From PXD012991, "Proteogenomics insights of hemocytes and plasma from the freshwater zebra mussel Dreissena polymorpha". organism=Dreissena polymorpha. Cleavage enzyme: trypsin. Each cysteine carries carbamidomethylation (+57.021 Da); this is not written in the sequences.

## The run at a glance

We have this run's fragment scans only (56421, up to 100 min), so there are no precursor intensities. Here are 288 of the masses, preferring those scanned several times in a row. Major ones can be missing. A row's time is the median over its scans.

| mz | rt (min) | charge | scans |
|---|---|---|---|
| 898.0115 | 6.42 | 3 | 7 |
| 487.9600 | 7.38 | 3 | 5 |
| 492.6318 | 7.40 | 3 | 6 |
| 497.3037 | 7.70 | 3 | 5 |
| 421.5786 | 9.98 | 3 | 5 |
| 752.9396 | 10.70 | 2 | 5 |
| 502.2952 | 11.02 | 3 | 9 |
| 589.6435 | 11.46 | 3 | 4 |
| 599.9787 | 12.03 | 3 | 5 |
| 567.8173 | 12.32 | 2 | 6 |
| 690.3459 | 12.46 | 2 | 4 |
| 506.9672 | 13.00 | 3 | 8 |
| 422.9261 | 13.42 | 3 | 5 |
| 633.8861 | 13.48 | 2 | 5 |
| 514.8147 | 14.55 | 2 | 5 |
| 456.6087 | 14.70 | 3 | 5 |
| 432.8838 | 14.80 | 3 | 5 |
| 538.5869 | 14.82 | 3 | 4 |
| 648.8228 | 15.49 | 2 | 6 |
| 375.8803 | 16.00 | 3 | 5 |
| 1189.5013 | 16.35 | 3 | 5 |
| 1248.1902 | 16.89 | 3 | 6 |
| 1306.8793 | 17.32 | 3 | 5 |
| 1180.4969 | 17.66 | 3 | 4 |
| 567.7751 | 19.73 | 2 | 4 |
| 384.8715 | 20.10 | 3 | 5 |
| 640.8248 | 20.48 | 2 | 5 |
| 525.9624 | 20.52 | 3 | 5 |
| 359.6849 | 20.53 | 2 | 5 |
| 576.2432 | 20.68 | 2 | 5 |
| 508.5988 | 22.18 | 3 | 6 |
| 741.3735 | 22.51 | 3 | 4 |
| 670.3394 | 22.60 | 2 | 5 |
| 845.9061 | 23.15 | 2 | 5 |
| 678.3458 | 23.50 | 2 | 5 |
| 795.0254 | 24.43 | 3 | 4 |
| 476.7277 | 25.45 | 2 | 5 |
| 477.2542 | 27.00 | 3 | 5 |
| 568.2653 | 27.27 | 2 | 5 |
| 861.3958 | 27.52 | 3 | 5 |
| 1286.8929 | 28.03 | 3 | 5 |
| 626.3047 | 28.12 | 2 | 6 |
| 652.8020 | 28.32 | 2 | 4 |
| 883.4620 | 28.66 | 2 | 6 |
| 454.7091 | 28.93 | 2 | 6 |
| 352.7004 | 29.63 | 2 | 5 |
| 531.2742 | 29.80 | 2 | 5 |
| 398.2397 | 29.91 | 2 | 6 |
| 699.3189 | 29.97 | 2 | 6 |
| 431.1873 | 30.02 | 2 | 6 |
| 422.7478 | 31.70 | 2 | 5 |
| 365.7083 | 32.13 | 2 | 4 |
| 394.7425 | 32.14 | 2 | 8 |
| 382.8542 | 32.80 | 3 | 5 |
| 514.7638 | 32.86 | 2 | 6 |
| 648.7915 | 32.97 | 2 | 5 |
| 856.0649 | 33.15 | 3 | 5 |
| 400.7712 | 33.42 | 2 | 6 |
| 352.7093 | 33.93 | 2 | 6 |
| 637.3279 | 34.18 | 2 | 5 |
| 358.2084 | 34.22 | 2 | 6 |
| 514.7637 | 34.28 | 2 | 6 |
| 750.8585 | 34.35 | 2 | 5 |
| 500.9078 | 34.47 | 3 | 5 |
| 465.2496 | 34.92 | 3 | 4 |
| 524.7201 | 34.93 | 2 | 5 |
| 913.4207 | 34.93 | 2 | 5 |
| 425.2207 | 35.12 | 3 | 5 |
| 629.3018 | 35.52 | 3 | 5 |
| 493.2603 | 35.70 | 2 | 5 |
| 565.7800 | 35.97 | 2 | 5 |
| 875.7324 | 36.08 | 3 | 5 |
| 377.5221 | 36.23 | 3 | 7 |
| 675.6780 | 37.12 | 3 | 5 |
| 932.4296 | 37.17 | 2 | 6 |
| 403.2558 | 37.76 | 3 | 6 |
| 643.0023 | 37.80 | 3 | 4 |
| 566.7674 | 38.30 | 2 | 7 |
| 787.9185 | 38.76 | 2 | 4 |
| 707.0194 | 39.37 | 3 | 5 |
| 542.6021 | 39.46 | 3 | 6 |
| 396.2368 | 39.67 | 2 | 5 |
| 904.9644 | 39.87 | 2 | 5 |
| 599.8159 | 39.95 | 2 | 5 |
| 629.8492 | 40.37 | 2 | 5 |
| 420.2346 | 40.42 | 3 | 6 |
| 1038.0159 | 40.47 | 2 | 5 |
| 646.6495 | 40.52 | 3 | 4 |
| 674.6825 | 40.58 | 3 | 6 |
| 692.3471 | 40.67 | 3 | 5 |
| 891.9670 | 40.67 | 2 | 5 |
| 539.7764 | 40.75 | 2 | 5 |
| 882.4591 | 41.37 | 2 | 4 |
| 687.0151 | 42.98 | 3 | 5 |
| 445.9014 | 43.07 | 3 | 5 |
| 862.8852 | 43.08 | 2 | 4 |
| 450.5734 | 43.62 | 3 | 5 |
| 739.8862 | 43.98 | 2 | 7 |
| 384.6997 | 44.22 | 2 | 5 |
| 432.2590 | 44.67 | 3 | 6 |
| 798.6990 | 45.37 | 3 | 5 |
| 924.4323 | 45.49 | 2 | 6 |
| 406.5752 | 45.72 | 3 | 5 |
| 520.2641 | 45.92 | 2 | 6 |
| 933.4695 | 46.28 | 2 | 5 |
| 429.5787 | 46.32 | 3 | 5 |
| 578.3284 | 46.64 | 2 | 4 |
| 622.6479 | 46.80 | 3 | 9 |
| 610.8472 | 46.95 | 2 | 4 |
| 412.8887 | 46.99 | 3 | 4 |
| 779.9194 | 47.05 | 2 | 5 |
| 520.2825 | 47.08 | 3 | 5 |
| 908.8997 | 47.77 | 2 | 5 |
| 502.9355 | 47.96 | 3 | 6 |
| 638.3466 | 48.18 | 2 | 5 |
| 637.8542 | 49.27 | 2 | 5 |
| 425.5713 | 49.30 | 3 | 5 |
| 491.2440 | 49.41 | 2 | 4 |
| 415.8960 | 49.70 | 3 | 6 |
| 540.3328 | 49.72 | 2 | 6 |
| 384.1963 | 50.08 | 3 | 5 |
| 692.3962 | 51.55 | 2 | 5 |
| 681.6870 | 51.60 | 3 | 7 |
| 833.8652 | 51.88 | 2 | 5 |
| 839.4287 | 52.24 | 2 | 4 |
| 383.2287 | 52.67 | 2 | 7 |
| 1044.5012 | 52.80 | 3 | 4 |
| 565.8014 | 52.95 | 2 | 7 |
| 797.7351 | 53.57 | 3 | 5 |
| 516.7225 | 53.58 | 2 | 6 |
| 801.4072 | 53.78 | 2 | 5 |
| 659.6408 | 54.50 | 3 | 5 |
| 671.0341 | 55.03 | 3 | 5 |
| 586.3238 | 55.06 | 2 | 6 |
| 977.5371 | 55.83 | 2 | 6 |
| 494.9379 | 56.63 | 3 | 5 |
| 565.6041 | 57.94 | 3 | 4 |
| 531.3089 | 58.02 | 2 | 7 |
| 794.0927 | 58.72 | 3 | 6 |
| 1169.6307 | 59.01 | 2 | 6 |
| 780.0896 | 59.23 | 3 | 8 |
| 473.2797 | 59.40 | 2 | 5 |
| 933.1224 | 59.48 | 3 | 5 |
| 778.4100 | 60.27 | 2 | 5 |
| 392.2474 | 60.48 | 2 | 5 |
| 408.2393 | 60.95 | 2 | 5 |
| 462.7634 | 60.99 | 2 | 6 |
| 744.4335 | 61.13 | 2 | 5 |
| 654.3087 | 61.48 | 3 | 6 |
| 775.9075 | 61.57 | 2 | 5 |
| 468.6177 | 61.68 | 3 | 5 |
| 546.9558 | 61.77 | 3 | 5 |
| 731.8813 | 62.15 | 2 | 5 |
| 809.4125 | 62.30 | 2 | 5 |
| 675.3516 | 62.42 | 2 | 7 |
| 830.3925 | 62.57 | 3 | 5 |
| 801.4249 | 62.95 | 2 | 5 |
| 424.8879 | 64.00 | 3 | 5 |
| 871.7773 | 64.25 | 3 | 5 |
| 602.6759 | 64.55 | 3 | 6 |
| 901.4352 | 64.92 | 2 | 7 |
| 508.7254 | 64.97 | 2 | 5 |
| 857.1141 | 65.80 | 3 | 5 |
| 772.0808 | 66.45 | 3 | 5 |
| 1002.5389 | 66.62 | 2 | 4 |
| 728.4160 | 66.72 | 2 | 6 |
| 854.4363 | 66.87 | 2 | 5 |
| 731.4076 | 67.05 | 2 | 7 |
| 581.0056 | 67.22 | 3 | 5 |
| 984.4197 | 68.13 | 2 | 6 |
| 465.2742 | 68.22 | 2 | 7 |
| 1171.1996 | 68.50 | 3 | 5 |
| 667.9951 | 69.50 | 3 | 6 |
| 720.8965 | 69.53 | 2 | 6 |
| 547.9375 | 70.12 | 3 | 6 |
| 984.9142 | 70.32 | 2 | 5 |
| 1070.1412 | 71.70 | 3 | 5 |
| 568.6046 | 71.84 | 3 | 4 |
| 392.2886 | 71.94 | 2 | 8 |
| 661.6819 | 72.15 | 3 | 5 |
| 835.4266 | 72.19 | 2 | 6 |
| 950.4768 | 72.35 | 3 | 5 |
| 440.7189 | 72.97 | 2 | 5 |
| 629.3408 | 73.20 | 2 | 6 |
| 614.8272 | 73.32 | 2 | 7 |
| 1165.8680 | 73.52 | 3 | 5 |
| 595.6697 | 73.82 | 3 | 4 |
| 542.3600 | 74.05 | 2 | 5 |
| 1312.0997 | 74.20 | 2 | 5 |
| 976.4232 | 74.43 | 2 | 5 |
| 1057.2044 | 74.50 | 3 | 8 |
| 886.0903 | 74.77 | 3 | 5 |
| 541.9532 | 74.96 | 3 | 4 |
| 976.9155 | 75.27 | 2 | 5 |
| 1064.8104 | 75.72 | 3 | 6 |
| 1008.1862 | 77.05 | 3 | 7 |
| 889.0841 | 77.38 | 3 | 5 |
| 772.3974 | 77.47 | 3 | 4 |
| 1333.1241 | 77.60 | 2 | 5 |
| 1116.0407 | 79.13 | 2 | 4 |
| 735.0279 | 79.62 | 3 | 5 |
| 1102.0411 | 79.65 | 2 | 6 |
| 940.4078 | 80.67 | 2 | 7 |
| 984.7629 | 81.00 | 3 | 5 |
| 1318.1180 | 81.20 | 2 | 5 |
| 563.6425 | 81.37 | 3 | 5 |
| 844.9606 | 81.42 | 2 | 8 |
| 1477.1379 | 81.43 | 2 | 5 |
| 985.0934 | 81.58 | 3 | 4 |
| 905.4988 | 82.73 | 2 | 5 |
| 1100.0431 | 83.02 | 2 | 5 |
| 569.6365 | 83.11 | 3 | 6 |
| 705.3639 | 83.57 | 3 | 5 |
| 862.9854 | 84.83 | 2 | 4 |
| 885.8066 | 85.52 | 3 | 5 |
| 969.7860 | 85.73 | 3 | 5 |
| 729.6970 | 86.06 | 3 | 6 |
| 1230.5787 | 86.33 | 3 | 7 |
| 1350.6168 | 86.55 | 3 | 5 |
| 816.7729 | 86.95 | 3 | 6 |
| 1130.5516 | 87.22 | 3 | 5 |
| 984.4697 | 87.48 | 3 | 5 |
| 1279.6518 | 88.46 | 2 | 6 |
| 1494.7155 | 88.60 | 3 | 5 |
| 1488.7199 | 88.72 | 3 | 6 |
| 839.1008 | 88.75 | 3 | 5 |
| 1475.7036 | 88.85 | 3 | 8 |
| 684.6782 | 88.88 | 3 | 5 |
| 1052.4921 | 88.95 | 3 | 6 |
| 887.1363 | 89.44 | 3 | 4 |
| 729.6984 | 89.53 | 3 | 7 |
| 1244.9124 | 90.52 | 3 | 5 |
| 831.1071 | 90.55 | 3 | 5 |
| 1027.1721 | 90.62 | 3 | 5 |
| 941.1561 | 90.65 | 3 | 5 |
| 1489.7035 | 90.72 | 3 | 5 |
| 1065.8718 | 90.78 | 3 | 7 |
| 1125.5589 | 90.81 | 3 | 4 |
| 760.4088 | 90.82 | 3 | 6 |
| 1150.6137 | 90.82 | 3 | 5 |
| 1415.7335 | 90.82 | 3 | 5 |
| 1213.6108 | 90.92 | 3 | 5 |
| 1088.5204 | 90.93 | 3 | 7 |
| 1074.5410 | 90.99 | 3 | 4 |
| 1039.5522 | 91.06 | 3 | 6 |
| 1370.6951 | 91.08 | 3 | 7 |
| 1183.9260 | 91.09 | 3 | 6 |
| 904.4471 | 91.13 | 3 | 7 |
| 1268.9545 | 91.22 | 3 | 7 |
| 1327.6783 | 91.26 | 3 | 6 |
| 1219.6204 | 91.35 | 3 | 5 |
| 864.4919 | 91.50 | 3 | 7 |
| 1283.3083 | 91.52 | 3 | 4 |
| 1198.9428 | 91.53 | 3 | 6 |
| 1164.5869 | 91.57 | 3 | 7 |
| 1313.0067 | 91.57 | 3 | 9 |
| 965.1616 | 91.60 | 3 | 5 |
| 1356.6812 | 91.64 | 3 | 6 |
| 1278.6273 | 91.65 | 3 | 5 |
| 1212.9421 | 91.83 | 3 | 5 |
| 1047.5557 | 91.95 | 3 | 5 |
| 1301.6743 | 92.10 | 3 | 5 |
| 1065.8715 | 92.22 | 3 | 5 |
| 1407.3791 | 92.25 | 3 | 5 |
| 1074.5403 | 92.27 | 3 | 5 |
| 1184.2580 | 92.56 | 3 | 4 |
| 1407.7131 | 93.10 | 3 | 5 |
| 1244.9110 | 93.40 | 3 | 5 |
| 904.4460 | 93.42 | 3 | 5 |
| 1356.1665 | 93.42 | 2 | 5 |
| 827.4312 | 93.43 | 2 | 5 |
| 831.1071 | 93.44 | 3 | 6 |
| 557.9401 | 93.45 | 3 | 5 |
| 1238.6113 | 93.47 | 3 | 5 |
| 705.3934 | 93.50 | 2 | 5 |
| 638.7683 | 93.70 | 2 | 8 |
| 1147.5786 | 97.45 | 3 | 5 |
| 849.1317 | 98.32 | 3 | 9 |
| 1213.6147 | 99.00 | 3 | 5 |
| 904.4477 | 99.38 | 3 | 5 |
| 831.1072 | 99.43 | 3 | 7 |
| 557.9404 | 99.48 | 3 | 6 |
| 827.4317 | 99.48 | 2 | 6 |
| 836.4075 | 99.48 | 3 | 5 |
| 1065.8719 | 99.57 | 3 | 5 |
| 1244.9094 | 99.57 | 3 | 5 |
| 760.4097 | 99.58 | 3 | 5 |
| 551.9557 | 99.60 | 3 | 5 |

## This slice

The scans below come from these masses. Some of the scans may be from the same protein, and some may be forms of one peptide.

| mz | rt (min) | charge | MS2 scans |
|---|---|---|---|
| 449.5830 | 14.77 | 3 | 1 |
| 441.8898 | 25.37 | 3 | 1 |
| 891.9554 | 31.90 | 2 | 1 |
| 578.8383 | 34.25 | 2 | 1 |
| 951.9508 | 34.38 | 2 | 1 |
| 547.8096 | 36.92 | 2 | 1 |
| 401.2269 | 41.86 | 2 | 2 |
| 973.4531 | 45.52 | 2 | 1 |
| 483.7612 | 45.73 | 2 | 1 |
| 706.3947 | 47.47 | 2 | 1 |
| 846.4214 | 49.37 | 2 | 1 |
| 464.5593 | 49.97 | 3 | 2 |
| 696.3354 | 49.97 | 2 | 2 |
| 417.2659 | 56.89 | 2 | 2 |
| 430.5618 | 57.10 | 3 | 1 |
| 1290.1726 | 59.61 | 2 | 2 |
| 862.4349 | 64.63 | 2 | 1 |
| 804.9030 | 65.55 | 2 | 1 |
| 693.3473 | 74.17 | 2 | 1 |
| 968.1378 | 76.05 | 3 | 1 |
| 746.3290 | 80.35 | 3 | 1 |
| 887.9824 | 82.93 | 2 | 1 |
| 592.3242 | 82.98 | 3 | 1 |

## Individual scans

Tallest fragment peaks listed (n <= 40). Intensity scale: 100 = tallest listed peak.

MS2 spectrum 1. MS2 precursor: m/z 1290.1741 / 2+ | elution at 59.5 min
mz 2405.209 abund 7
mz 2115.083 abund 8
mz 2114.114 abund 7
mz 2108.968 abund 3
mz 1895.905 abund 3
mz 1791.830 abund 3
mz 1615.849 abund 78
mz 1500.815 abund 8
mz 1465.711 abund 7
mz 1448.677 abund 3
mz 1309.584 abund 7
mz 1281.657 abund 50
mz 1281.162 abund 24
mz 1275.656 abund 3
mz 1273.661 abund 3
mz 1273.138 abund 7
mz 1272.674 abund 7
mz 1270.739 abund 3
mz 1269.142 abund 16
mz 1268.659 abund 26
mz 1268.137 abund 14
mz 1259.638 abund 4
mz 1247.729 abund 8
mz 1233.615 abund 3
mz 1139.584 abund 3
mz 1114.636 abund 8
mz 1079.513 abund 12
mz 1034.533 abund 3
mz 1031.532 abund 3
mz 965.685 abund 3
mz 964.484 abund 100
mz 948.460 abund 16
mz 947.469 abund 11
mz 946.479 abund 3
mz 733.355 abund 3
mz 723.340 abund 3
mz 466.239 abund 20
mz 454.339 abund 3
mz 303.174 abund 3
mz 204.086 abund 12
Interpreted peaks: none
Best candidate: no peptide assigned

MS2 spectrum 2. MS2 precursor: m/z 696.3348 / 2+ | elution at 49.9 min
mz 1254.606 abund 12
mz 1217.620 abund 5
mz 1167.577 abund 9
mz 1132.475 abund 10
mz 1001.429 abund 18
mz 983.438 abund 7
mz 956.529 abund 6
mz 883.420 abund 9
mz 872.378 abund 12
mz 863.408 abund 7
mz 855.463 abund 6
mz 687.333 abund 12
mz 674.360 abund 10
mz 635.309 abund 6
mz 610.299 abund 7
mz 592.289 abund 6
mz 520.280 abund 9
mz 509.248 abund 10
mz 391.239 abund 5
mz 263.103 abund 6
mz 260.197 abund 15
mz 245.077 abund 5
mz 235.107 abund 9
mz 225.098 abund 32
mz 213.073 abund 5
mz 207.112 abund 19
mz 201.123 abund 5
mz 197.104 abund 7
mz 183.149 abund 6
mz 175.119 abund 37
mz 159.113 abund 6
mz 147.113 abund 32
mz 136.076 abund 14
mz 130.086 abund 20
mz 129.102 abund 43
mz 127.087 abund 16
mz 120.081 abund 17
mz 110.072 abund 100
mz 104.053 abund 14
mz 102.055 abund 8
Interpreted peaks:
147.113: y1 +K
260.197: y2 +I
391.239: y3 +M
520.280: y4 +E
635.309: y5 +D
883.420: y7 +TF
1167.577: y10 +GNI
1254.606: y11 +S
225.098: b2 +HS
509.248: b5 +GNI
610.299: b6 +T
1001.429: b9 +FDE
1132.475: b10 +M
129.102: y1-H2O
130.086: y1-NH3
592.289: b6-H2O
197.104: a2
687.333: prec-H2O²⁺
235.107: int(FD-CO)
245.077: int(DE)
263.103: int(FD)
102.055: imm. E
104.053: imm. M
110.072: imm. H
120.081: imm. F
Best candidate: HSGNITFDEMIK (prob. 0.99)

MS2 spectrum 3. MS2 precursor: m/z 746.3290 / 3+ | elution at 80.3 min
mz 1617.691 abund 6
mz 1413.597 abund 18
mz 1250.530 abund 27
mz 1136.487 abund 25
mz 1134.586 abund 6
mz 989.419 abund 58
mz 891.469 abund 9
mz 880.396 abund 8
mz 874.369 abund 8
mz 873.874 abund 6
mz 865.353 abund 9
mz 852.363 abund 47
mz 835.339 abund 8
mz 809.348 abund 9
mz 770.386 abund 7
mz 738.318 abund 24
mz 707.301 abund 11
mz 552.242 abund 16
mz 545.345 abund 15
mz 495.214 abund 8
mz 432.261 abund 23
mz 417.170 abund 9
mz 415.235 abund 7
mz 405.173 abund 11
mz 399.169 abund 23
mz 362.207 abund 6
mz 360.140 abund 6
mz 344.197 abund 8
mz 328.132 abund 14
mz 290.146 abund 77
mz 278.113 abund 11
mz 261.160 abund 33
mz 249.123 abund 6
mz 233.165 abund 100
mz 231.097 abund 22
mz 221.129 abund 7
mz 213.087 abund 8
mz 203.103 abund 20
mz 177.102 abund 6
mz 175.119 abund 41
Interpreted peaks:
175.119: y1 +R
290.146: y2 +D
405.173: y3 +D
552.242: y4 +F
738.318: y5 +W
852.363: y6 +N
989.419: y7 +H
495.214: y7²⁺
1136.487: y8 +F
1250.530: y9 +N
1413.597: y10 +Y
707.301: y10²⁺
1617.691: y12 +GF
809.348: y12²⁺
873.874: y13²⁺ +E
261.160: b2 +FL
362.207: b3 +T
835.339: y6-NH3
865.353: y13-NH3²⁺
344.197: b3-H2O
233.165: a2
203.103: int(TE-CO)
213.087: int(TE-H2O)
231.097: int(TE)
278.113: int(YN)
360.140: int(TEE)
874.369: y13²⁺ M+1
Best candidate: FLTEEGFYNFHNWFDDR (prob. 0.99)

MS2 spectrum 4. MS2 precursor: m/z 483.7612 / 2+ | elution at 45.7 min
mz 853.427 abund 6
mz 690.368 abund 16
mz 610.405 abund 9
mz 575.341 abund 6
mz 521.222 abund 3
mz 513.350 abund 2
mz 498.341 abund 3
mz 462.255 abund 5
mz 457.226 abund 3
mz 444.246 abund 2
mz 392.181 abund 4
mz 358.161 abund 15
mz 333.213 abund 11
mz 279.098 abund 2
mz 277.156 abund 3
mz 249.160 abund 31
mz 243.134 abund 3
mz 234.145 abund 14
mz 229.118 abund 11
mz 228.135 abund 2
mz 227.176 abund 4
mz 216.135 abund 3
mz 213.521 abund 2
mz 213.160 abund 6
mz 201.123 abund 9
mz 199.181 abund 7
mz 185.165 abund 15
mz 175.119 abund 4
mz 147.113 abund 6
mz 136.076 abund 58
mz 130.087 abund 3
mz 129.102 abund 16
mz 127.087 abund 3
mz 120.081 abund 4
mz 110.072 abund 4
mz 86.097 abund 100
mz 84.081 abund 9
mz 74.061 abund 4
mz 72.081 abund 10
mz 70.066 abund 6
Interpreted peaks:
147.113: y1 +K
234.145: y2 +S
333.213: y3 +V
462.255: y4 +E
575.341: y5 +I
690.368: y6 +D
853.427: y7 +Y
277.156: b2 +LY
392.181: b3 +D
129.102: y1-H2O
130.087: y1-NH3
216.135: y2-H2O
444.246: y4-H2O
249.160: a2
201.123: int(DI-CO)
229.118: int(DI)
243.134: int(IE)
279.098: int(YD)
358.161: int(DIE)
457.226: int(DIEV)
521.222: int(YDIE)
72.081: imm. V
84.081: imm. K-NH3
86.097: imm. L/I
136.076: imm. Y
Best candidate: LYDIEVSK (prob. 0.99)

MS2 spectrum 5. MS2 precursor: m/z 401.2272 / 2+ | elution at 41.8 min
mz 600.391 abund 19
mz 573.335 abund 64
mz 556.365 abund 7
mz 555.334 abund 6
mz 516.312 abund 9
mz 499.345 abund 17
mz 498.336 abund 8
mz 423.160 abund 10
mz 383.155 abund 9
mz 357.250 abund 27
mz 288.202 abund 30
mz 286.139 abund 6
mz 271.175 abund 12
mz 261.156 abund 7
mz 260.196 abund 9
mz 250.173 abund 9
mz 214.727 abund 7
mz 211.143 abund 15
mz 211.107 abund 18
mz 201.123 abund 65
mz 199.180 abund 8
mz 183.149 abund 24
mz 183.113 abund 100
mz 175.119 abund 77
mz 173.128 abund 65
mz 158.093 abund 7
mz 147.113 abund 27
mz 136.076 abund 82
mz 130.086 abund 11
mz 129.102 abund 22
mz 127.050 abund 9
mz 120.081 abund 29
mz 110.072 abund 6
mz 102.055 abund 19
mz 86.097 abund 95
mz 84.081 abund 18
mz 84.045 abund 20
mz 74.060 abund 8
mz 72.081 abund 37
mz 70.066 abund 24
Interpreted peaks:
175.119: y1 +R
288.202: y2 +I
516.312: y4 +DL
573.335: y5 +G
286.139: b3 +EVG
158.093: y1-NH3
271.175: y2-NH3
211.107: b2-H2O
383.155: b4-H2O
102.055: a1
201.123: a2
72.081: imm. V
84.045: imm. E-H2O
86.097: imm. L/I
Best candidate: EVGDLIR (prob. 0.60)

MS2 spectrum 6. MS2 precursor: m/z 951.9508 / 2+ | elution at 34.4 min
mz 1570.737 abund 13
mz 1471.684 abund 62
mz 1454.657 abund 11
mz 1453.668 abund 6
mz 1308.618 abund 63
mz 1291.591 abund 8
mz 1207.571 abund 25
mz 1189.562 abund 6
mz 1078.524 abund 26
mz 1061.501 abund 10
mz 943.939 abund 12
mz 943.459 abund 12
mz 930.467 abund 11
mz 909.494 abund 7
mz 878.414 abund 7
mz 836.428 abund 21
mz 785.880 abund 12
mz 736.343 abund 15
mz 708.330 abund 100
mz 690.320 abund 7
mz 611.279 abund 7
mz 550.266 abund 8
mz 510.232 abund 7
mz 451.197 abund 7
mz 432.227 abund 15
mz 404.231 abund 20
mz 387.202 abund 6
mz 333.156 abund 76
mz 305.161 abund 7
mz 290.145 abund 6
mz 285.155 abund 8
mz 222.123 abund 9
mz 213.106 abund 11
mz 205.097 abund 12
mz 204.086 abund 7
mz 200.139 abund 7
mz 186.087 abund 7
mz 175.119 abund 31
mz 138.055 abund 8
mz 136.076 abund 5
Interpreted peaks:
175.119: y1 +R
290.145: y2 +D
510.232: y4 +GY
611.279: y5 +T
708.330: y6 +P
836.428: y7 +K
1078.524: y9 +QN
1207.571: y10 +E
1308.618: y11 +T
1471.684: y12 +Y
736.343: y12²⁺
1570.737: y13 +V
785.880: y13²⁺
878.414: y15²⁺ +GQ
205.097: b2 +FG
333.156: b3 +Q
432.227: b4 +V
690.320: y6-H2O
1061.501: y9-NH3
1189.562: y10-H2O
1291.591: y11-NH3
1453.668: y12-H2O
1454.657: y12-NH3
305.161: a3
404.231: a4
186.087: int(GQ)
285.155: int(GQV)
136.076: imm. Y
Best candidate: FGQVYTEQNKPTGYDR (prob. 0.99)

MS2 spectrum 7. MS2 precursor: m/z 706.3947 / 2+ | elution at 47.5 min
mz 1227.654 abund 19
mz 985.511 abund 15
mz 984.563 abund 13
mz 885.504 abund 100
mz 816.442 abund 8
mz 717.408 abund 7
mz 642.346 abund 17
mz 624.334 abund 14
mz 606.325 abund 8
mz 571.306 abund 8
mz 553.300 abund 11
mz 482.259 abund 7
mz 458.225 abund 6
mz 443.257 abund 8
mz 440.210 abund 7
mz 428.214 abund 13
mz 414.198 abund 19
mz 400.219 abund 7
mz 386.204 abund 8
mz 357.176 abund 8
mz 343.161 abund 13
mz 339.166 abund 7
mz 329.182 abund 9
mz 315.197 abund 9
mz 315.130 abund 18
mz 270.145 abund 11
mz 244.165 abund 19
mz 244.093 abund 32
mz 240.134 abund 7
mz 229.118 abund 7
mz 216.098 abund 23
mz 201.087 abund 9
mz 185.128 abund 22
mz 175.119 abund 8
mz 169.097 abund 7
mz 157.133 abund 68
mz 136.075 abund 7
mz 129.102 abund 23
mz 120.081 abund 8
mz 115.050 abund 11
Interpreted peaks:
244.165: y2 +PK
315.197: y3 +A
717.408: y7
885.504: y9 +PA
443.257: y9²⁺
984.563: y10 +V
1227.654: y13 +GGE
185.128: b2 +AI
428.214: b5 +GGE
624.334: b7 +VP
129.102: y1-H2O
606.325: b7-H2O
157.133: a2
400.219: a5
115.050: int(GG)
169.097: int(PA)
229.118: int(EV)
244.093: int(GGE)
270.145: int(PAT)
343.161: int(GGEV)
357.176: int(IGGE)
458.225: int(PATST)
571.306: int(PATSTL)
Best candidate: AIGGEVPATSTLAPK (prob. 0.99)

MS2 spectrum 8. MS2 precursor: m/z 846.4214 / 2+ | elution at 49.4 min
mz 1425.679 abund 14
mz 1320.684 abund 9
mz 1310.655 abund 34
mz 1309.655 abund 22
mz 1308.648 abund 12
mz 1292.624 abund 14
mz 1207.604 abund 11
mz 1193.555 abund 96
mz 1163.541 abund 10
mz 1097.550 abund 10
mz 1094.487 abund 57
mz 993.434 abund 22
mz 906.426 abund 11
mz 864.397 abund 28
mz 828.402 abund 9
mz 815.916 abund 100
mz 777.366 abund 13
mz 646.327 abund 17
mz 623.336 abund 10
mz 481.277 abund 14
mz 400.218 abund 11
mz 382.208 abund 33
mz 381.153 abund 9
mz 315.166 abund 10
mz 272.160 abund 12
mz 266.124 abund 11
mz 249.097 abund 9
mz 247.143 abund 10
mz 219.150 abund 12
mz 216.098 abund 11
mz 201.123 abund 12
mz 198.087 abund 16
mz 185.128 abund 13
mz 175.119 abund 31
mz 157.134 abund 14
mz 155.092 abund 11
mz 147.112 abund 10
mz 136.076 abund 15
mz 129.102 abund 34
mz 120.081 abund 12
Interpreted peaks:
175.119: y1 +R
646.327: y6
777.366: y7 +M
864.397: y8 +S
993.434: y9 +E
1094.487: y10 +T
1193.555: y11 +V
1292.624: y12 +V
185.128: b2 +AI
400.218: b4 +NT
382.208: b4-H2O
481.277: b5-H2O
157.134: a2
198.087: int(NT-H2O)
201.123: int(TV)
216.098: int(NT)
315.166: int(NTV)
Best candidate: AINTVVTESMGQAQSR (prob. 0.99)

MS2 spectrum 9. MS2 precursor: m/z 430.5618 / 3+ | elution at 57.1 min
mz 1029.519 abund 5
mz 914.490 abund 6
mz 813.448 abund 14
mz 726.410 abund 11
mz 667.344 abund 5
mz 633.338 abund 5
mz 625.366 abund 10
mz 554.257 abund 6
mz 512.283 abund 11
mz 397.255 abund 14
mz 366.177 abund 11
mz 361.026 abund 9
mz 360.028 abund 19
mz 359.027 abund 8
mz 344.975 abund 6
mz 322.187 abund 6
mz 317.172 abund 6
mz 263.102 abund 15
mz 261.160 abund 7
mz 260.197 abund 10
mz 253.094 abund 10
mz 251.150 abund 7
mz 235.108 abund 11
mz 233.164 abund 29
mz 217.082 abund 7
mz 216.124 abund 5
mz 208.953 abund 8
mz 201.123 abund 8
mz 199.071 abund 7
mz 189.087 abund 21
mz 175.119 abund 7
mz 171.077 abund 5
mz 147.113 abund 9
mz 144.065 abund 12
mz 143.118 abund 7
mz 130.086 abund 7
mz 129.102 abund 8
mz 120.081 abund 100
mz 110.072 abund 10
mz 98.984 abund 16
Interpreted peaks:
147.113: y1 +K
260.197: y2 +L
397.255: y3 +H
512.283: y4 +D
625.366: y5 +L
726.410: y6 +T
813.448: y7 +S
914.490: y8 +T
1029.519: y9 +D
261.160: b2 +LF
129.102: y1-H2O
130.086: y1-NH3
233.164: a2
171.077: int(TS-H2O)
189.087: int(TS)
199.071: int(DT-H2O)
217.082: int(DT)
235.108: int(FD-CO)
251.150: int(HL)
253.094: int(DH)
263.102: int(FD)
366.177: int(LDH)
110.072: imm. H
120.081: imm. F
Best candidate: LFDTSTLDHLK (prob. 0.99)

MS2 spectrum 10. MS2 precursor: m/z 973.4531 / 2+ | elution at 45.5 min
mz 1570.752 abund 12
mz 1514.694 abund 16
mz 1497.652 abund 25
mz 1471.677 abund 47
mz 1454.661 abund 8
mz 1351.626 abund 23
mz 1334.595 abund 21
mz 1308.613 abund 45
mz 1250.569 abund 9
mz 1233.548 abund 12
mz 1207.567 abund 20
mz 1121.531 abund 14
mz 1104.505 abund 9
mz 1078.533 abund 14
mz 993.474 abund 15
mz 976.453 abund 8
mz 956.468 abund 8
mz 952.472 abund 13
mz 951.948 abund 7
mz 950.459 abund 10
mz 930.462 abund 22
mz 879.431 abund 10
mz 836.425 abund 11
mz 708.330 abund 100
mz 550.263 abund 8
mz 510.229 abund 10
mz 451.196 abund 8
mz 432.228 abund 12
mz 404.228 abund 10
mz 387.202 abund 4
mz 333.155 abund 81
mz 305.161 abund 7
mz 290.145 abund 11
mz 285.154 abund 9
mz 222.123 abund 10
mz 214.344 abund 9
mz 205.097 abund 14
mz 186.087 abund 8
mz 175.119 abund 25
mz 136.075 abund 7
Compared with scan 6, this peptide measures about 43.00 Da heavier. Shared peaks include that scan's b2, b3, b4, y1, y2, y4 and y6. Shifted by that mass: that scan's y7 to 879.431, y9 to 1121.531, y10 to 1250.569, y11 to 1351.626, y12 to 1514.694.
Interpreted peaks:
175.119: y1 +R
290.145: y2 +D
510.229: y4 +GY
708.330: y6 +PT
879.431: y7 +K(+43.01)
993.474: y8 +N
1121.531: y9 +Q
1250.569: y10 +E
1351.626: y11 +T
1514.694: y12 +Y
205.097: b2 +FG
333.155: b3 +Q
432.228: b4 +V
976.453: y8-NH3
1104.505: y9-NH3
1233.548: y10-NH3
1334.595: y11-NH3
1497.652: y12-NH3
305.161: a3
404.228: a4
186.087: int(GQ)
285.154: int(GQV)
136.075: imm. Y
Best candidate: FGQVYTEQNK(+43.01)PTGYDR (prob. 0.90)

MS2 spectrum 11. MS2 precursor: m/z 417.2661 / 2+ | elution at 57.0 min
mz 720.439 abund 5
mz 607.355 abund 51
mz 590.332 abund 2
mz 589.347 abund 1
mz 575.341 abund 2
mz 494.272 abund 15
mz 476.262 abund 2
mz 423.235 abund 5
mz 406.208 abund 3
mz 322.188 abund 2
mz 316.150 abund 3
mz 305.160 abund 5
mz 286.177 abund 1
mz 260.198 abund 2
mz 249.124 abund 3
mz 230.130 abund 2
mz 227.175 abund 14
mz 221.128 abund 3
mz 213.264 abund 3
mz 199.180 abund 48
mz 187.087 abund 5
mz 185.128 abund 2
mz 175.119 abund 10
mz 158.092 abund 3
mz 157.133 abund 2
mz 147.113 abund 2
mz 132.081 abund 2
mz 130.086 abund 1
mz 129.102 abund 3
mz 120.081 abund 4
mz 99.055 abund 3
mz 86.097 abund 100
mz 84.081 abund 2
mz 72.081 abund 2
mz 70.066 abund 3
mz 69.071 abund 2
Interpreted peaks:
175.119: y1 +R
322.188: y2 +F
423.235: y3 +T
494.272: y4 +A
607.355: y5 +L
720.439: y6 +I
227.175: b2 +II
158.092: y1-NH3
305.160: y2-NH3
406.208: y3-NH3
476.262: y4-H2O
589.347: y5-H2O
590.332: y5-NH3
199.180: a2
157.133: int(LA-CO)
185.128: int(LA)
221.128: int(TF-CO)
249.124: int(TF)
286.177: int(LAT)
86.097: imm. L/I
120.081: imm. F
Best candidate: IILATFR (prob. 0.98)

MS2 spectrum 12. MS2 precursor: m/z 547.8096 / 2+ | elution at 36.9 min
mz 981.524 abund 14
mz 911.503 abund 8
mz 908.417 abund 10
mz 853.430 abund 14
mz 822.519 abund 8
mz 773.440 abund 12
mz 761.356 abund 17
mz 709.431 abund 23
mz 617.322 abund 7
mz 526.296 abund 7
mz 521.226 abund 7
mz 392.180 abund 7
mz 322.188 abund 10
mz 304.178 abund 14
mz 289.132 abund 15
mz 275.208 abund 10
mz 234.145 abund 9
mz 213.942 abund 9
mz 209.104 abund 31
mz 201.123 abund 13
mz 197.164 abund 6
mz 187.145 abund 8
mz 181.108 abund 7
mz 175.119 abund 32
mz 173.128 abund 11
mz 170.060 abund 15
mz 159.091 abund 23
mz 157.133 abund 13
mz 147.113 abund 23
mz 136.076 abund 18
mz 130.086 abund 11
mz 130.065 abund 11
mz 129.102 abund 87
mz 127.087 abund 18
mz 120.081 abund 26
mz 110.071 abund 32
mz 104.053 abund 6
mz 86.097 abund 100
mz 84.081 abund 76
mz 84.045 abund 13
Compared with scan 4, this peptide measures about 128.10 Da heavier. The peaks in common include that scan's y1, y2 and y7.
Interpreted peaks:
147.113: y1 +K
234.145: y2 +S
853.430: y7
129.102: y1-H2O
130.086: y1-NH3
392.180: int(LYD)
521.226: int(YDIE)
84.045: imm. E-H2O
84.081: imm. K-NH3
86.097: imm. L/I
136.076: imm. Y
Best candidate: KLYDIEVSK (prob. 0.85) or ISDLDYIKK (prob. 0.05)
The evidence is split between these peptides.

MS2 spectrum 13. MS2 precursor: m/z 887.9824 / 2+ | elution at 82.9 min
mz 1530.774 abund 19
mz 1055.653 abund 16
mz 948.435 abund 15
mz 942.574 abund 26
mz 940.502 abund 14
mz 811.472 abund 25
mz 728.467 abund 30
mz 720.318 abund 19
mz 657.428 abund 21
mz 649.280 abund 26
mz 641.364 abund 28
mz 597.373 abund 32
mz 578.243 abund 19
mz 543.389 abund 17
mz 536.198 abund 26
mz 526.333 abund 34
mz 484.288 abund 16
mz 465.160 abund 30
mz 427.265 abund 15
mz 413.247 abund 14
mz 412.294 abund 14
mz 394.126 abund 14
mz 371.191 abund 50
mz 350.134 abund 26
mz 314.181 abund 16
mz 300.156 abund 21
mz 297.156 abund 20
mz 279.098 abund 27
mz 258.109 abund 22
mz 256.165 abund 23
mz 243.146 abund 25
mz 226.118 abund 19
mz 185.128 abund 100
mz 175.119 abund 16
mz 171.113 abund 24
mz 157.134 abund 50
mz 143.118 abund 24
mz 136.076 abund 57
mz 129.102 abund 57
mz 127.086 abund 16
Interpreted peaks:
543.389: y5
657.428: y6 +N
728.467: y7 +A
942.574: y9 +DV
1055.653: y10 +L
185.128: b2 +LA
256.165: b3 +A
371.191: b4 +D
649.280: b6 +YD
720.318: b7 +A
948.435: b9 +LD
1530.774: b15
157.134: a2
143.118: int(VA-CO)
171.113: int(VA)
243.146: int(NK)
258.109: int(AAD)
279.098: int(DY)
300.156: int(DAL)
314.181: int(ANK)
350.134: int(ADY)
394.126: int(DYD)
412.294: int(KIGI)
413.247: int(VANK)
427.265: int(ANKI)
465.160: int(ADYD)
136.076: imm. Y
Best candidate: LAADYDALDVANKIGII (prob. 0.99)

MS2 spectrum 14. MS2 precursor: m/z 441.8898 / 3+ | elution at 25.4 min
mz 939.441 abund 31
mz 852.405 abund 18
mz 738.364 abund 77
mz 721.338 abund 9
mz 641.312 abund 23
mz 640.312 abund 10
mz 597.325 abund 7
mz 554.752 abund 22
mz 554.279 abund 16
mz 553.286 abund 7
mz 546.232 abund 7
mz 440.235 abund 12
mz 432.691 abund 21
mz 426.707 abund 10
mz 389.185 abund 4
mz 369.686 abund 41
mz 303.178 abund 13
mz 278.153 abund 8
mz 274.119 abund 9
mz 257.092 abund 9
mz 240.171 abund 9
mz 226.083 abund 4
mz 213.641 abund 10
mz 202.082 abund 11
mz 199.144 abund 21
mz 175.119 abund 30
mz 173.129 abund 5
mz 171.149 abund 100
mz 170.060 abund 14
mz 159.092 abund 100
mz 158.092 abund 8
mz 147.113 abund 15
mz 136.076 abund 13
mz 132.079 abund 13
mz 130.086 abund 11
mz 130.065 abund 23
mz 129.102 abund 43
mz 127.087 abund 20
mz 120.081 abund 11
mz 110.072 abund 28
Interpreted peaks:
175.119: y1 +R
303.178: y3 +GA
440.235: y4 +H
554.279: y5 +N
641.312: y6 +S
738.364: y7 +P
369.686: y7²⁺
852.405: y8 +N
426.707: y8²⁺
939.441: y9 +S
199.144: b2 +VV
158.092: y1-NH3
721.338: y7-NH3
554.752: y10-NH3²⁺
171.149: a2
202.082: int(SN)
274.119: int(WS)
110.072: imm. H
159.092: imm. W
Best candidate: VVWSNPSNHGAR (prob. 0.99)

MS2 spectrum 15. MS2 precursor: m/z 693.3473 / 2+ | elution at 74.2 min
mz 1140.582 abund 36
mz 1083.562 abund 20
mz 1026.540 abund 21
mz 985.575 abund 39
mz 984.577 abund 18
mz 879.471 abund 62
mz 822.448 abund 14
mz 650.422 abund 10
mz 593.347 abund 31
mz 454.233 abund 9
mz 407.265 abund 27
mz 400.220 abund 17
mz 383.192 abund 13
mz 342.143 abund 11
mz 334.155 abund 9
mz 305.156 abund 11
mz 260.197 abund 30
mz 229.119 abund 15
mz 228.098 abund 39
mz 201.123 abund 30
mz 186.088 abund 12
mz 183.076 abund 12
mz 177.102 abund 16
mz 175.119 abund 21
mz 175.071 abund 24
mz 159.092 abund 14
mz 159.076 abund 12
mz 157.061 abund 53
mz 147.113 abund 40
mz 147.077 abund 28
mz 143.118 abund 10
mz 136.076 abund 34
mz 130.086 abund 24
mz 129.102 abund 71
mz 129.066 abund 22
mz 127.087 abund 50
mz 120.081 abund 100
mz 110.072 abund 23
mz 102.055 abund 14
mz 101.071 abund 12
Interpreted peaks:
147.113: y1 +K
260.197: y2 +L
407.265: y3 +F
593.347: y4 +W
822.448: y6 +TQ
879.471: y7 +G
1026.540: y8 +F
1083.562: y9 +G
1140.582: y10 +G
175.071: b2 +SS
129.102: y1-H2O
130.086: y1-NH3
157.061: b2-H2O
228.098: b3-H2O
342.143: b5-H2O
147.077: a2
129.066: int(AG)
159.076: int(SA)
186.088: int(AGG)
334.155: int(WF)
101.071: imm. Q
120.081: imm. F
159.092: imm. W
Best candidate: SSAGGFGTQWFLK (prob. 0.99)

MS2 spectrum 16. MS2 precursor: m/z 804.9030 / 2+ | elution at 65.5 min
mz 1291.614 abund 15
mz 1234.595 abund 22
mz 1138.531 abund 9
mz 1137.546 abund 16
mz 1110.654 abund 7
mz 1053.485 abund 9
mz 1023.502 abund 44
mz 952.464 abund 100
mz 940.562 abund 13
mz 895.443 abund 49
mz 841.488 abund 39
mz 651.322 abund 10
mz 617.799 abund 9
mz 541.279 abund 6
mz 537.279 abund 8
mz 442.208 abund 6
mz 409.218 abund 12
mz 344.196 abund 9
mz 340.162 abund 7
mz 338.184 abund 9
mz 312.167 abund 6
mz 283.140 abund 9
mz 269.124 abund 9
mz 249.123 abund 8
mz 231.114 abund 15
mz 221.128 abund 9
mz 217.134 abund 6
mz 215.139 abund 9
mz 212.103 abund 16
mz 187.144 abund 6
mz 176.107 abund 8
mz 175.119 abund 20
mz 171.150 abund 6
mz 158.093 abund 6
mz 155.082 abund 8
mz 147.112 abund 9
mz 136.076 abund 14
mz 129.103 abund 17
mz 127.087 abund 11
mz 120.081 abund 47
Interpreted peaks:
175.119: y1 +R
338.184: y2 +Y
409.218: y3 +A
537.279: y4 +Q
651.322: y5 +N
895.443: y7 +PF
952.464: y8 +G
1023.502: y9 +A
1137.546: y10 +N
1234.595: y11 +P
617.799: y11²⁺
1291.614: y12 +G
158.093: y1-NH3
127.087: int(GP-CO)
155.082: int(GP)
212.103: int(PN)
269.124: int(GPN)
283.140: int(PNA)
340.162: int(GPNA)
120.081: imm. F
136.076: imm. Y
Best candidate: LGFGPNAGPFNQAYR (prob. 0.99)

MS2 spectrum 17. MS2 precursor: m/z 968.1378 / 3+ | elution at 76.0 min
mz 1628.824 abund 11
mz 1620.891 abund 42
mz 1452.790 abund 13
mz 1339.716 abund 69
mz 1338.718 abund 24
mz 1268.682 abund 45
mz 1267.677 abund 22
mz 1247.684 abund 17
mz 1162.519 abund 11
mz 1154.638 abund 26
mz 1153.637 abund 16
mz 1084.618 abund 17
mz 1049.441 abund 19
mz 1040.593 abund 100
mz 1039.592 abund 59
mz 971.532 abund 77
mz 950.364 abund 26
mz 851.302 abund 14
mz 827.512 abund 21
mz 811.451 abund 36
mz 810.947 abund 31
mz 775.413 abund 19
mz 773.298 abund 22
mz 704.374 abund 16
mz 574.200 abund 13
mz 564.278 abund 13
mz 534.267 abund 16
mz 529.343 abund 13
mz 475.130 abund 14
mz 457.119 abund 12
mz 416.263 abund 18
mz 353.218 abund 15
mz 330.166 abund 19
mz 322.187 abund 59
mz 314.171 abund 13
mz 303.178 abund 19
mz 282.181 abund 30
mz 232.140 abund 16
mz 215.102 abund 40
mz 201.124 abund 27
Interpreted peaks:
322.187: y2 +FR
534.267: y4 +PD
704.374: y6 +GL
775.413: y7 +A
971.532: y9 +PV
1084.618: y10 +L
1247.684: y11 +Y
201.124: b2 +TV
330.166: b3 +E
1162.519: b11
Best candidate: TVEAQMASDQTLNHEYLPVAGLPDFR (prob. 0.90)

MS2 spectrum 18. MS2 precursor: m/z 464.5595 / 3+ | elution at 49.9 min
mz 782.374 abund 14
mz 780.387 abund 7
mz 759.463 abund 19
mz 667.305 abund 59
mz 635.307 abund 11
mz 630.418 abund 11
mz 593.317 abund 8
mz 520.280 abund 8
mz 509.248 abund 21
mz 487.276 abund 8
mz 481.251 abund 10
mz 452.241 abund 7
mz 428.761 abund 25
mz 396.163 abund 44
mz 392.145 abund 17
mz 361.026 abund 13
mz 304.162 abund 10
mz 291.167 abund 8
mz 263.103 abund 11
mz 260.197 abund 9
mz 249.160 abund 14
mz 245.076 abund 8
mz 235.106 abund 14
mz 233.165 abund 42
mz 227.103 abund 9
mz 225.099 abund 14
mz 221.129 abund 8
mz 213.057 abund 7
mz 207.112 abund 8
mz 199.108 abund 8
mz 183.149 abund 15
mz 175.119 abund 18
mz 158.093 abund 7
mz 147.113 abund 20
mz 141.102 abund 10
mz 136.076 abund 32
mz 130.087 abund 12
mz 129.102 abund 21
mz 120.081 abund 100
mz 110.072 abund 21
Same neutral mass as scan 2, in a different charge state and at about the same time. Shared peaks include that scan's b2, b5, y1, y2, y4 and y5.
Interpreted peaks:
147.113: y1 +K
260.197: y2 +I
520.280: y4 +EM
635.307: y5 +D
782.374: y6 +F
225.099: b2 +HS
396.163: b4 +GN
509.248: b5 +I
129.102: y1-H2O
130.087: y1-NH3
481.251: a5
392.145: int(FDE)
110.072: imm. H
120.081: imm. F
Best candidate: HSGNITFDEMIK (prob. 0.99)

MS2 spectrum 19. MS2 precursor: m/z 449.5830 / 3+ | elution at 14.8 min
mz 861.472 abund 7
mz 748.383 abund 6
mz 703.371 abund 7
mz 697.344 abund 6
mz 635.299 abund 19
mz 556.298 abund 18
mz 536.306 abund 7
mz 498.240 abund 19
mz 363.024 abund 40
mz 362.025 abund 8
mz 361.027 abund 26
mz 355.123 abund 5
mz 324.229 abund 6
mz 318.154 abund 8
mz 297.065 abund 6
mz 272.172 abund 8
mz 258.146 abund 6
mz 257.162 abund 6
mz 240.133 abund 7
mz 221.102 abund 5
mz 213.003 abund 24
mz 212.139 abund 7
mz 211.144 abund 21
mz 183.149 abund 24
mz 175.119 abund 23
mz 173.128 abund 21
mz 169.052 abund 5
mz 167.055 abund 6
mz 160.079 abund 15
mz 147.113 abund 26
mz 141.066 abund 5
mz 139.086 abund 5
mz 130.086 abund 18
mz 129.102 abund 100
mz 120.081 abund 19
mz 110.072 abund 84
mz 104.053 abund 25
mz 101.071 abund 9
Interpreted peaks:
175.119: y1 +R
498.240: y4 +GHE
635.299: y5 +H
318.154: y5²⁺
748.383: y6 +L
861.472: y7 +L
536.306: y9²⁺ +PI
212.139: b2-CH4SO
324.229: int(PIL)
104.053: imm. M
110.072: imm. H
Best candidate: M(+15.99)KPILLHGHER (prob. 0.99)

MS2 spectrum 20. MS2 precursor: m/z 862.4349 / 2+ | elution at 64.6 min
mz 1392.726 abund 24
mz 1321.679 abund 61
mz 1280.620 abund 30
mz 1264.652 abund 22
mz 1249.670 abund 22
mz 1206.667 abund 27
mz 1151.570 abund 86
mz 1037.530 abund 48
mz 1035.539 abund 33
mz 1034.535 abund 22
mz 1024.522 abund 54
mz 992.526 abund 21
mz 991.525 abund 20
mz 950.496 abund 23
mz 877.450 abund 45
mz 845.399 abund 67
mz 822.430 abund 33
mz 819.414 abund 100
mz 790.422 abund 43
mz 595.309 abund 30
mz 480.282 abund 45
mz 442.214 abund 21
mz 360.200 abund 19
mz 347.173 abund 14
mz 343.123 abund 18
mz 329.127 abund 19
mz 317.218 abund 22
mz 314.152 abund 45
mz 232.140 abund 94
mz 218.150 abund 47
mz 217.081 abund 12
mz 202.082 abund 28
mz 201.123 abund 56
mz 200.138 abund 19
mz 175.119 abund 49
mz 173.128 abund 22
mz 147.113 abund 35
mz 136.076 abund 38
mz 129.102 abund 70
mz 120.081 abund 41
Interpreted peaks:
147.113: y1 +K
218.150: y2 +A
317.218: y3 +V
480.282: y4 +Y
595.309: y5 +D
822.430: y7 +NL
950.496: y8 +Q
1037.530: y9 +S
1151.570: y10 +N
1264.652: y11 +L
1321.679: y12 +G
1392.726: y13 +A
201.123: b2 +IS
129.102: y1-H2O
200.138: y2-H2O
314.152: b3-H2O
442.214: b5-H2O
173.128: a2
202.082: int(NS)
136.076: imm. Y
Best candidate: ISMAGLNSQNLDYVAK (prob. 0.99)

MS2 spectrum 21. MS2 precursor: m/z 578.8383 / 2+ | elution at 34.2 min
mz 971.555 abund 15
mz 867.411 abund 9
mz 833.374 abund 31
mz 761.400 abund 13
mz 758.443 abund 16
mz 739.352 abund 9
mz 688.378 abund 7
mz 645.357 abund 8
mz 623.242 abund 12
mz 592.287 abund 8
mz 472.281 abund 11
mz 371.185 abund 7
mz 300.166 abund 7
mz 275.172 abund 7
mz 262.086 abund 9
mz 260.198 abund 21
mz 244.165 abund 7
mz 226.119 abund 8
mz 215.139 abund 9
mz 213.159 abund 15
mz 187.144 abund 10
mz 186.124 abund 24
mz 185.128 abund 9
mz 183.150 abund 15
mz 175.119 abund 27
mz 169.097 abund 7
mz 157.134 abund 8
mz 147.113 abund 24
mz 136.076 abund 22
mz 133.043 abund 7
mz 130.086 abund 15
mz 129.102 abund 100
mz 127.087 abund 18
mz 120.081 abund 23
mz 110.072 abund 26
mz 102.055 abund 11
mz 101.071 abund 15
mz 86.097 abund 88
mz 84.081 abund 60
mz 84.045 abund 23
Interpreted peaks:
147.113: y1 +K
275.172: y3 +GA
645.357: y6 +EQL
758.443: y7 +I
971.555: y9 +NV
186.124: b2 +GK
300.166: b3 +N
129.102: y1-H2O
130.086: y1-NH3
169.097: b2-NH3
84.045: imm. E-H2O
84.081: imm. K-NH3
86.097: imm. L/I
101.071: imm. Q
102.055: imm. E
Best candidate: GKNVIEQLGAK (prob. 0.99)

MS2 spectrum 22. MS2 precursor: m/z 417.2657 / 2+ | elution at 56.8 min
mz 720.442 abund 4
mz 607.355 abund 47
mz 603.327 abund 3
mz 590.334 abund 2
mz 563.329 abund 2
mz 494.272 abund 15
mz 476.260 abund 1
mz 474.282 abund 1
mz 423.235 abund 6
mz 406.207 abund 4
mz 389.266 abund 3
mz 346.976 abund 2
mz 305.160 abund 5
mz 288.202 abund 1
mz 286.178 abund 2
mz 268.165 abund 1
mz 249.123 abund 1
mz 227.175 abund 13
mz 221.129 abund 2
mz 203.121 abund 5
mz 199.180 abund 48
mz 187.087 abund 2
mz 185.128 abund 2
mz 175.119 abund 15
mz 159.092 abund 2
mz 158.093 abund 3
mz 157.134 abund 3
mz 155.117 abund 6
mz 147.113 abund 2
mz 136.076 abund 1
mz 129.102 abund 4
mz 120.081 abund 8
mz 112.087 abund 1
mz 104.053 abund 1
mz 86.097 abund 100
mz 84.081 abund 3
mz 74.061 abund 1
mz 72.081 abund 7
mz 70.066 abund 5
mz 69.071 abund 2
Same precursor as scan 11 and at about the same time. Shared peaks include that scan's b2, y1, y3, y4, y5 and y6.
Interpreted peaks:
175.119: y1 +R
423.235: y3 +TF
494.272: y4 +A
607.355: y5 +L
720.442: y6 +I
227.175: b2 +II
158.093: y1-NH3
305.160: y2-NH3
406.207: y3-NH3
476.260: y4-H2O
590.334: y5-NH3
199.180: a2
157.134: int(LA-CO)
185.128: int(LA)
221.129: int(TF-CO)
249.123: int(TF)
268.165: int(LAT-H2O)
286.178: int(LAT)
74.061: imm. T
86.097: imm. L/I
112.087: imm. R-NH3
120.081: imm. F
Best candidate: IILATFR (prob. 0.90)

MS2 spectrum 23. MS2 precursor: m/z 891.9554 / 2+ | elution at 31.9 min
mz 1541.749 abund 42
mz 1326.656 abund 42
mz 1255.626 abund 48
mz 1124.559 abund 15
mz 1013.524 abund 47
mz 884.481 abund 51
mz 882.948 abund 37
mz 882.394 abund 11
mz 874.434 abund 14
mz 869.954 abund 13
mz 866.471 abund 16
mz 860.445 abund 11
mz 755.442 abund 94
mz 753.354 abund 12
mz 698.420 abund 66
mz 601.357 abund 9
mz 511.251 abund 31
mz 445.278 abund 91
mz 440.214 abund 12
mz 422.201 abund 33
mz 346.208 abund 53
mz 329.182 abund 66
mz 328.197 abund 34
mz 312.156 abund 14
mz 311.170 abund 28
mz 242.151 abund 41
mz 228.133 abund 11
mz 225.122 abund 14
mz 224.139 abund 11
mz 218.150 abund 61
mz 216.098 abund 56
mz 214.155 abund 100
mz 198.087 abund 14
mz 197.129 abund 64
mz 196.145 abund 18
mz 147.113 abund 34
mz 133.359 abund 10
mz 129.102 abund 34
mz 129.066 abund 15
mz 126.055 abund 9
Interpreted peaks:
147.113: y1 +K
218.150: y2 +A
346.208: y3 +Q
445.278: y4 +V
698.420: y7 +PGV
755.442: y8 +G
884.481: y9 +E
1013.524: y10 +E
1255.626: y12 +NQ
1326.656: y13 +A
1541.749: y15 +SQ
242.151: b2 +QI
329.182: b3 +S
129.102: y1-H2O
328.197: y3-H2O
866.471: y9-H2O
1124.559: y11-NH3
224.139: b2-H2O
225.122: b2-NH3
311.170: b3-H2O
312.156: b3-NH3
440.214: b4-NH3
511.251: b5-NH3
753.354: b7-NH3
882.394: b8-NH3
214.155: a2
882.948: prec-H2O²⁺
198.087: int(SQ-H2O)
216.098: int(SQ)
228.133: int(VQ)
Best candidate: QISQANQEEGPGVVQAK (prob. 0.99)

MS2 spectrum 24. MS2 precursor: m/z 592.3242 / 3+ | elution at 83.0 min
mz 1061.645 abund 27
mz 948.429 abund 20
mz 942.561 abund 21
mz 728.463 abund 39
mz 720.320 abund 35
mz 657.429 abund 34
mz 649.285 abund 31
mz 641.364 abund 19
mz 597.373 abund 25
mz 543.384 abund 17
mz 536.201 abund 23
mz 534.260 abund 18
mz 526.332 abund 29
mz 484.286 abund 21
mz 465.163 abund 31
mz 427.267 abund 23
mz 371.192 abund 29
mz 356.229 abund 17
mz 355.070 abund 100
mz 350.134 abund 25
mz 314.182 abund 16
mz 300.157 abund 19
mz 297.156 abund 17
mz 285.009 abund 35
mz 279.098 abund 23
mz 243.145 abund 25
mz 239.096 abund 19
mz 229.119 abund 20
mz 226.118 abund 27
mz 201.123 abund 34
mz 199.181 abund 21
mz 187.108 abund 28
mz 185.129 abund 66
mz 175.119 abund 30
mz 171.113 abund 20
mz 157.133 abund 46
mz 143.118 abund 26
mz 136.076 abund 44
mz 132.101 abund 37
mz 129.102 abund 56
Same neutral mass as scan 13, at another charge and at about the same time. Shared peaks include that scan's b4, b6, b7, b9, y5, y6, y7 and y9.
Interpreted peaks:
132.101: y1 +I
543.384: y5
657.429: y6 +N
728.463: y7 +A
942.561: y9 +DV
185.129: b2 +LA
371.192: b4 +AD
534.260: b5 +Y
649.285: b6 +D
720.320: b7 +A
948.429: b9 +LD
157.133: a2
300.157: int(DAL)
314.182: int(ANK)
350.134: int(ADY)
356.229: int(NKI)
427.267: int(ANKI)
465.163: int(ADYD)
136.076: imm. Y
Best candidate: LAADYDALDVANKIGII (prob. 0.99)

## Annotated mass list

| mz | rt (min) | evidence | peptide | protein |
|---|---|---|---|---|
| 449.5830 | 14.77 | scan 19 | M(+15.99)KPILLHGHER | Eukaryotic translation initiation factor 3 subunit I (A0A9D4HBJ0) |
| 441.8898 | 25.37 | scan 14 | VVWSNPSNHGAR | Aspartate aminotransferase (A0A9D4ESB0) |
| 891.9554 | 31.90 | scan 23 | QISQANQEEGPGVVQAK | ATPase V1 complex subunit H C-terminal domain-containing protein (A0A9D4I3D5) |
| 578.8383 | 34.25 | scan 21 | GKNVIEQLGAK | ATPase V1 complex subunit H C-terminal domain-containing protein (A0A9D4I3D5) |
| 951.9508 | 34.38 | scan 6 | FGQVYTEQNKPTGYDR | Dolichyl-diphosphooligosaccharide--protein glycosyltransferase subunit STT3A (A0A9D4NMX3) |
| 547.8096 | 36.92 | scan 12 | KLYDIEVSK | Large ribosomal subunit protein uL23 N-terminal domain-containing protein (A0A9D4EG16) |
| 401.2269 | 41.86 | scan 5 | EVGDLIR (uncertain) | - |
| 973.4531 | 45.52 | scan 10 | FGQVYTEQNK(+43.01)PTGYDR | Dolichyl-diphosphooligosaccharide--protein glycosyltransferase subunit STT3A (A0A9D4NMX3) |
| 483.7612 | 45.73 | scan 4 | LYDIEVSK | Large ribosomal subunit protein uL23 N-terminal domain-containing protein (A0A9D4EG16) |
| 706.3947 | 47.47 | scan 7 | AIGGEVPATSTLAPK | Large ribosomal subunit protein uL11 (A0A9D4N733) |
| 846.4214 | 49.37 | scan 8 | AINTVVTESMGQAQSR | Aspartate aminotransferase (A0A9D4ESB0) |
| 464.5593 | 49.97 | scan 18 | HSGNITFDEMIK | Large ribosomal subunit protein uL11 (A0A9D4N733) |
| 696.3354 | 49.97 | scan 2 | HSGNITFDEMIK | Large ribosomal subunit protein uL11 (A0A9D4N733) |
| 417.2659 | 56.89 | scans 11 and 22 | IILATFR | ATPase V1 complex subunit H C-terminal domain-containing protein (A0A9D4I3D5) |
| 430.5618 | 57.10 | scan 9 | LFDTSTLDHLK | Eukaryotic translation initiation factor 3 subunit I (A0A9D4HBJ0) |
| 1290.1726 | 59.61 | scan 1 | unknown | - |
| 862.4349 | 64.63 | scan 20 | ISMAGLNSQNLDYVAK | Aspartate aminotransferase (A0A9D4ESB0) |
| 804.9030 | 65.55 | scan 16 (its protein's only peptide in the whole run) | LGFGPNAGPFNQAYR | Dual oxidase maturation factor 1 (A0A9D4M426) (rests on one peptide) |
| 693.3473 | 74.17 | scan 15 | SSAGGFGTQWFLK | Dolichyl-diphosphooligosaccharide--protein glycosyltransferase subunit STT3A (A0A9D4NMX3) |
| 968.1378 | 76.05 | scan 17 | TVEAQMASDQTLNHEYLPVAGLPDFR | Aspartate aminotransferase (A0A9D4ESB0) |
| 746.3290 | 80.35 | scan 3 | FLTEEGFYNFHNWFDDR | Dolichyl-diphosphooligosaccharide--protein glycosyltransferase subunit STT3A (A0A9D4NMX3) |
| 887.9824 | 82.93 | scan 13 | LAADYDALDVANKIGII | Large ribosomal subunit protein uL23 N-terminal domain-containing protein (A0A9D4EG16) |
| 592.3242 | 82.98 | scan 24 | LAADYDALDVANKIGII | Large ribosomal subunit protein uL23 N-terminal domain-containing protein (A0A9D4EG16) |

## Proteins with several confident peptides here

- Scans 2, 7 and 18: 2 peptides of Large ribosomal subunit protein uL11 (DPMN_014329, A0A9D4N733). These scans cover residues 17-31 and 100-111 of its 165 residues.
- Scans 3, 6, 10 and 15: 3 peptides of Dolichyl-diphosphooligosaccharide--protein glycosyltransferase subunit STT3A (DPMN_022692, A0A9D4NMX3). These scans cover residues 3-15, 66-82 and 654-669 of its 818 residues.
- Scans 4, 12, 13 and 24: 3 peptides of Large ribosomal subunit protein uL23 N-terminal domain-containing protein (DPMN_178957, A0A9D4EG16). These scans cover residues 129-137 and 154-170 of its 170 residues.
- Scans 8, 14, 17 and 20: 4 peptides of Aspartate aminotransferase (DPMN_164092, A0A9D4ESB0). These scans cover residues 54-79, 286-297 and 380-411 of its 412 residues.
- Scans 9 and 19: 2 peptides of Eukaryotic translation initiation factor 3 subunit I (DPMN_105001, A0A9D4HBJ0). These scans cover residues 1-11 and 214-224 of its 325 residues.
- Scans 11, 21, 22 and 23: 3 peptides of ATPase V1 complex subunit H C-terminal domain-containing protein (DPMN_183171, A0A9D4I3D5). These scans cover residues 337-343, 477-487 and 523-539 of its 540 residues.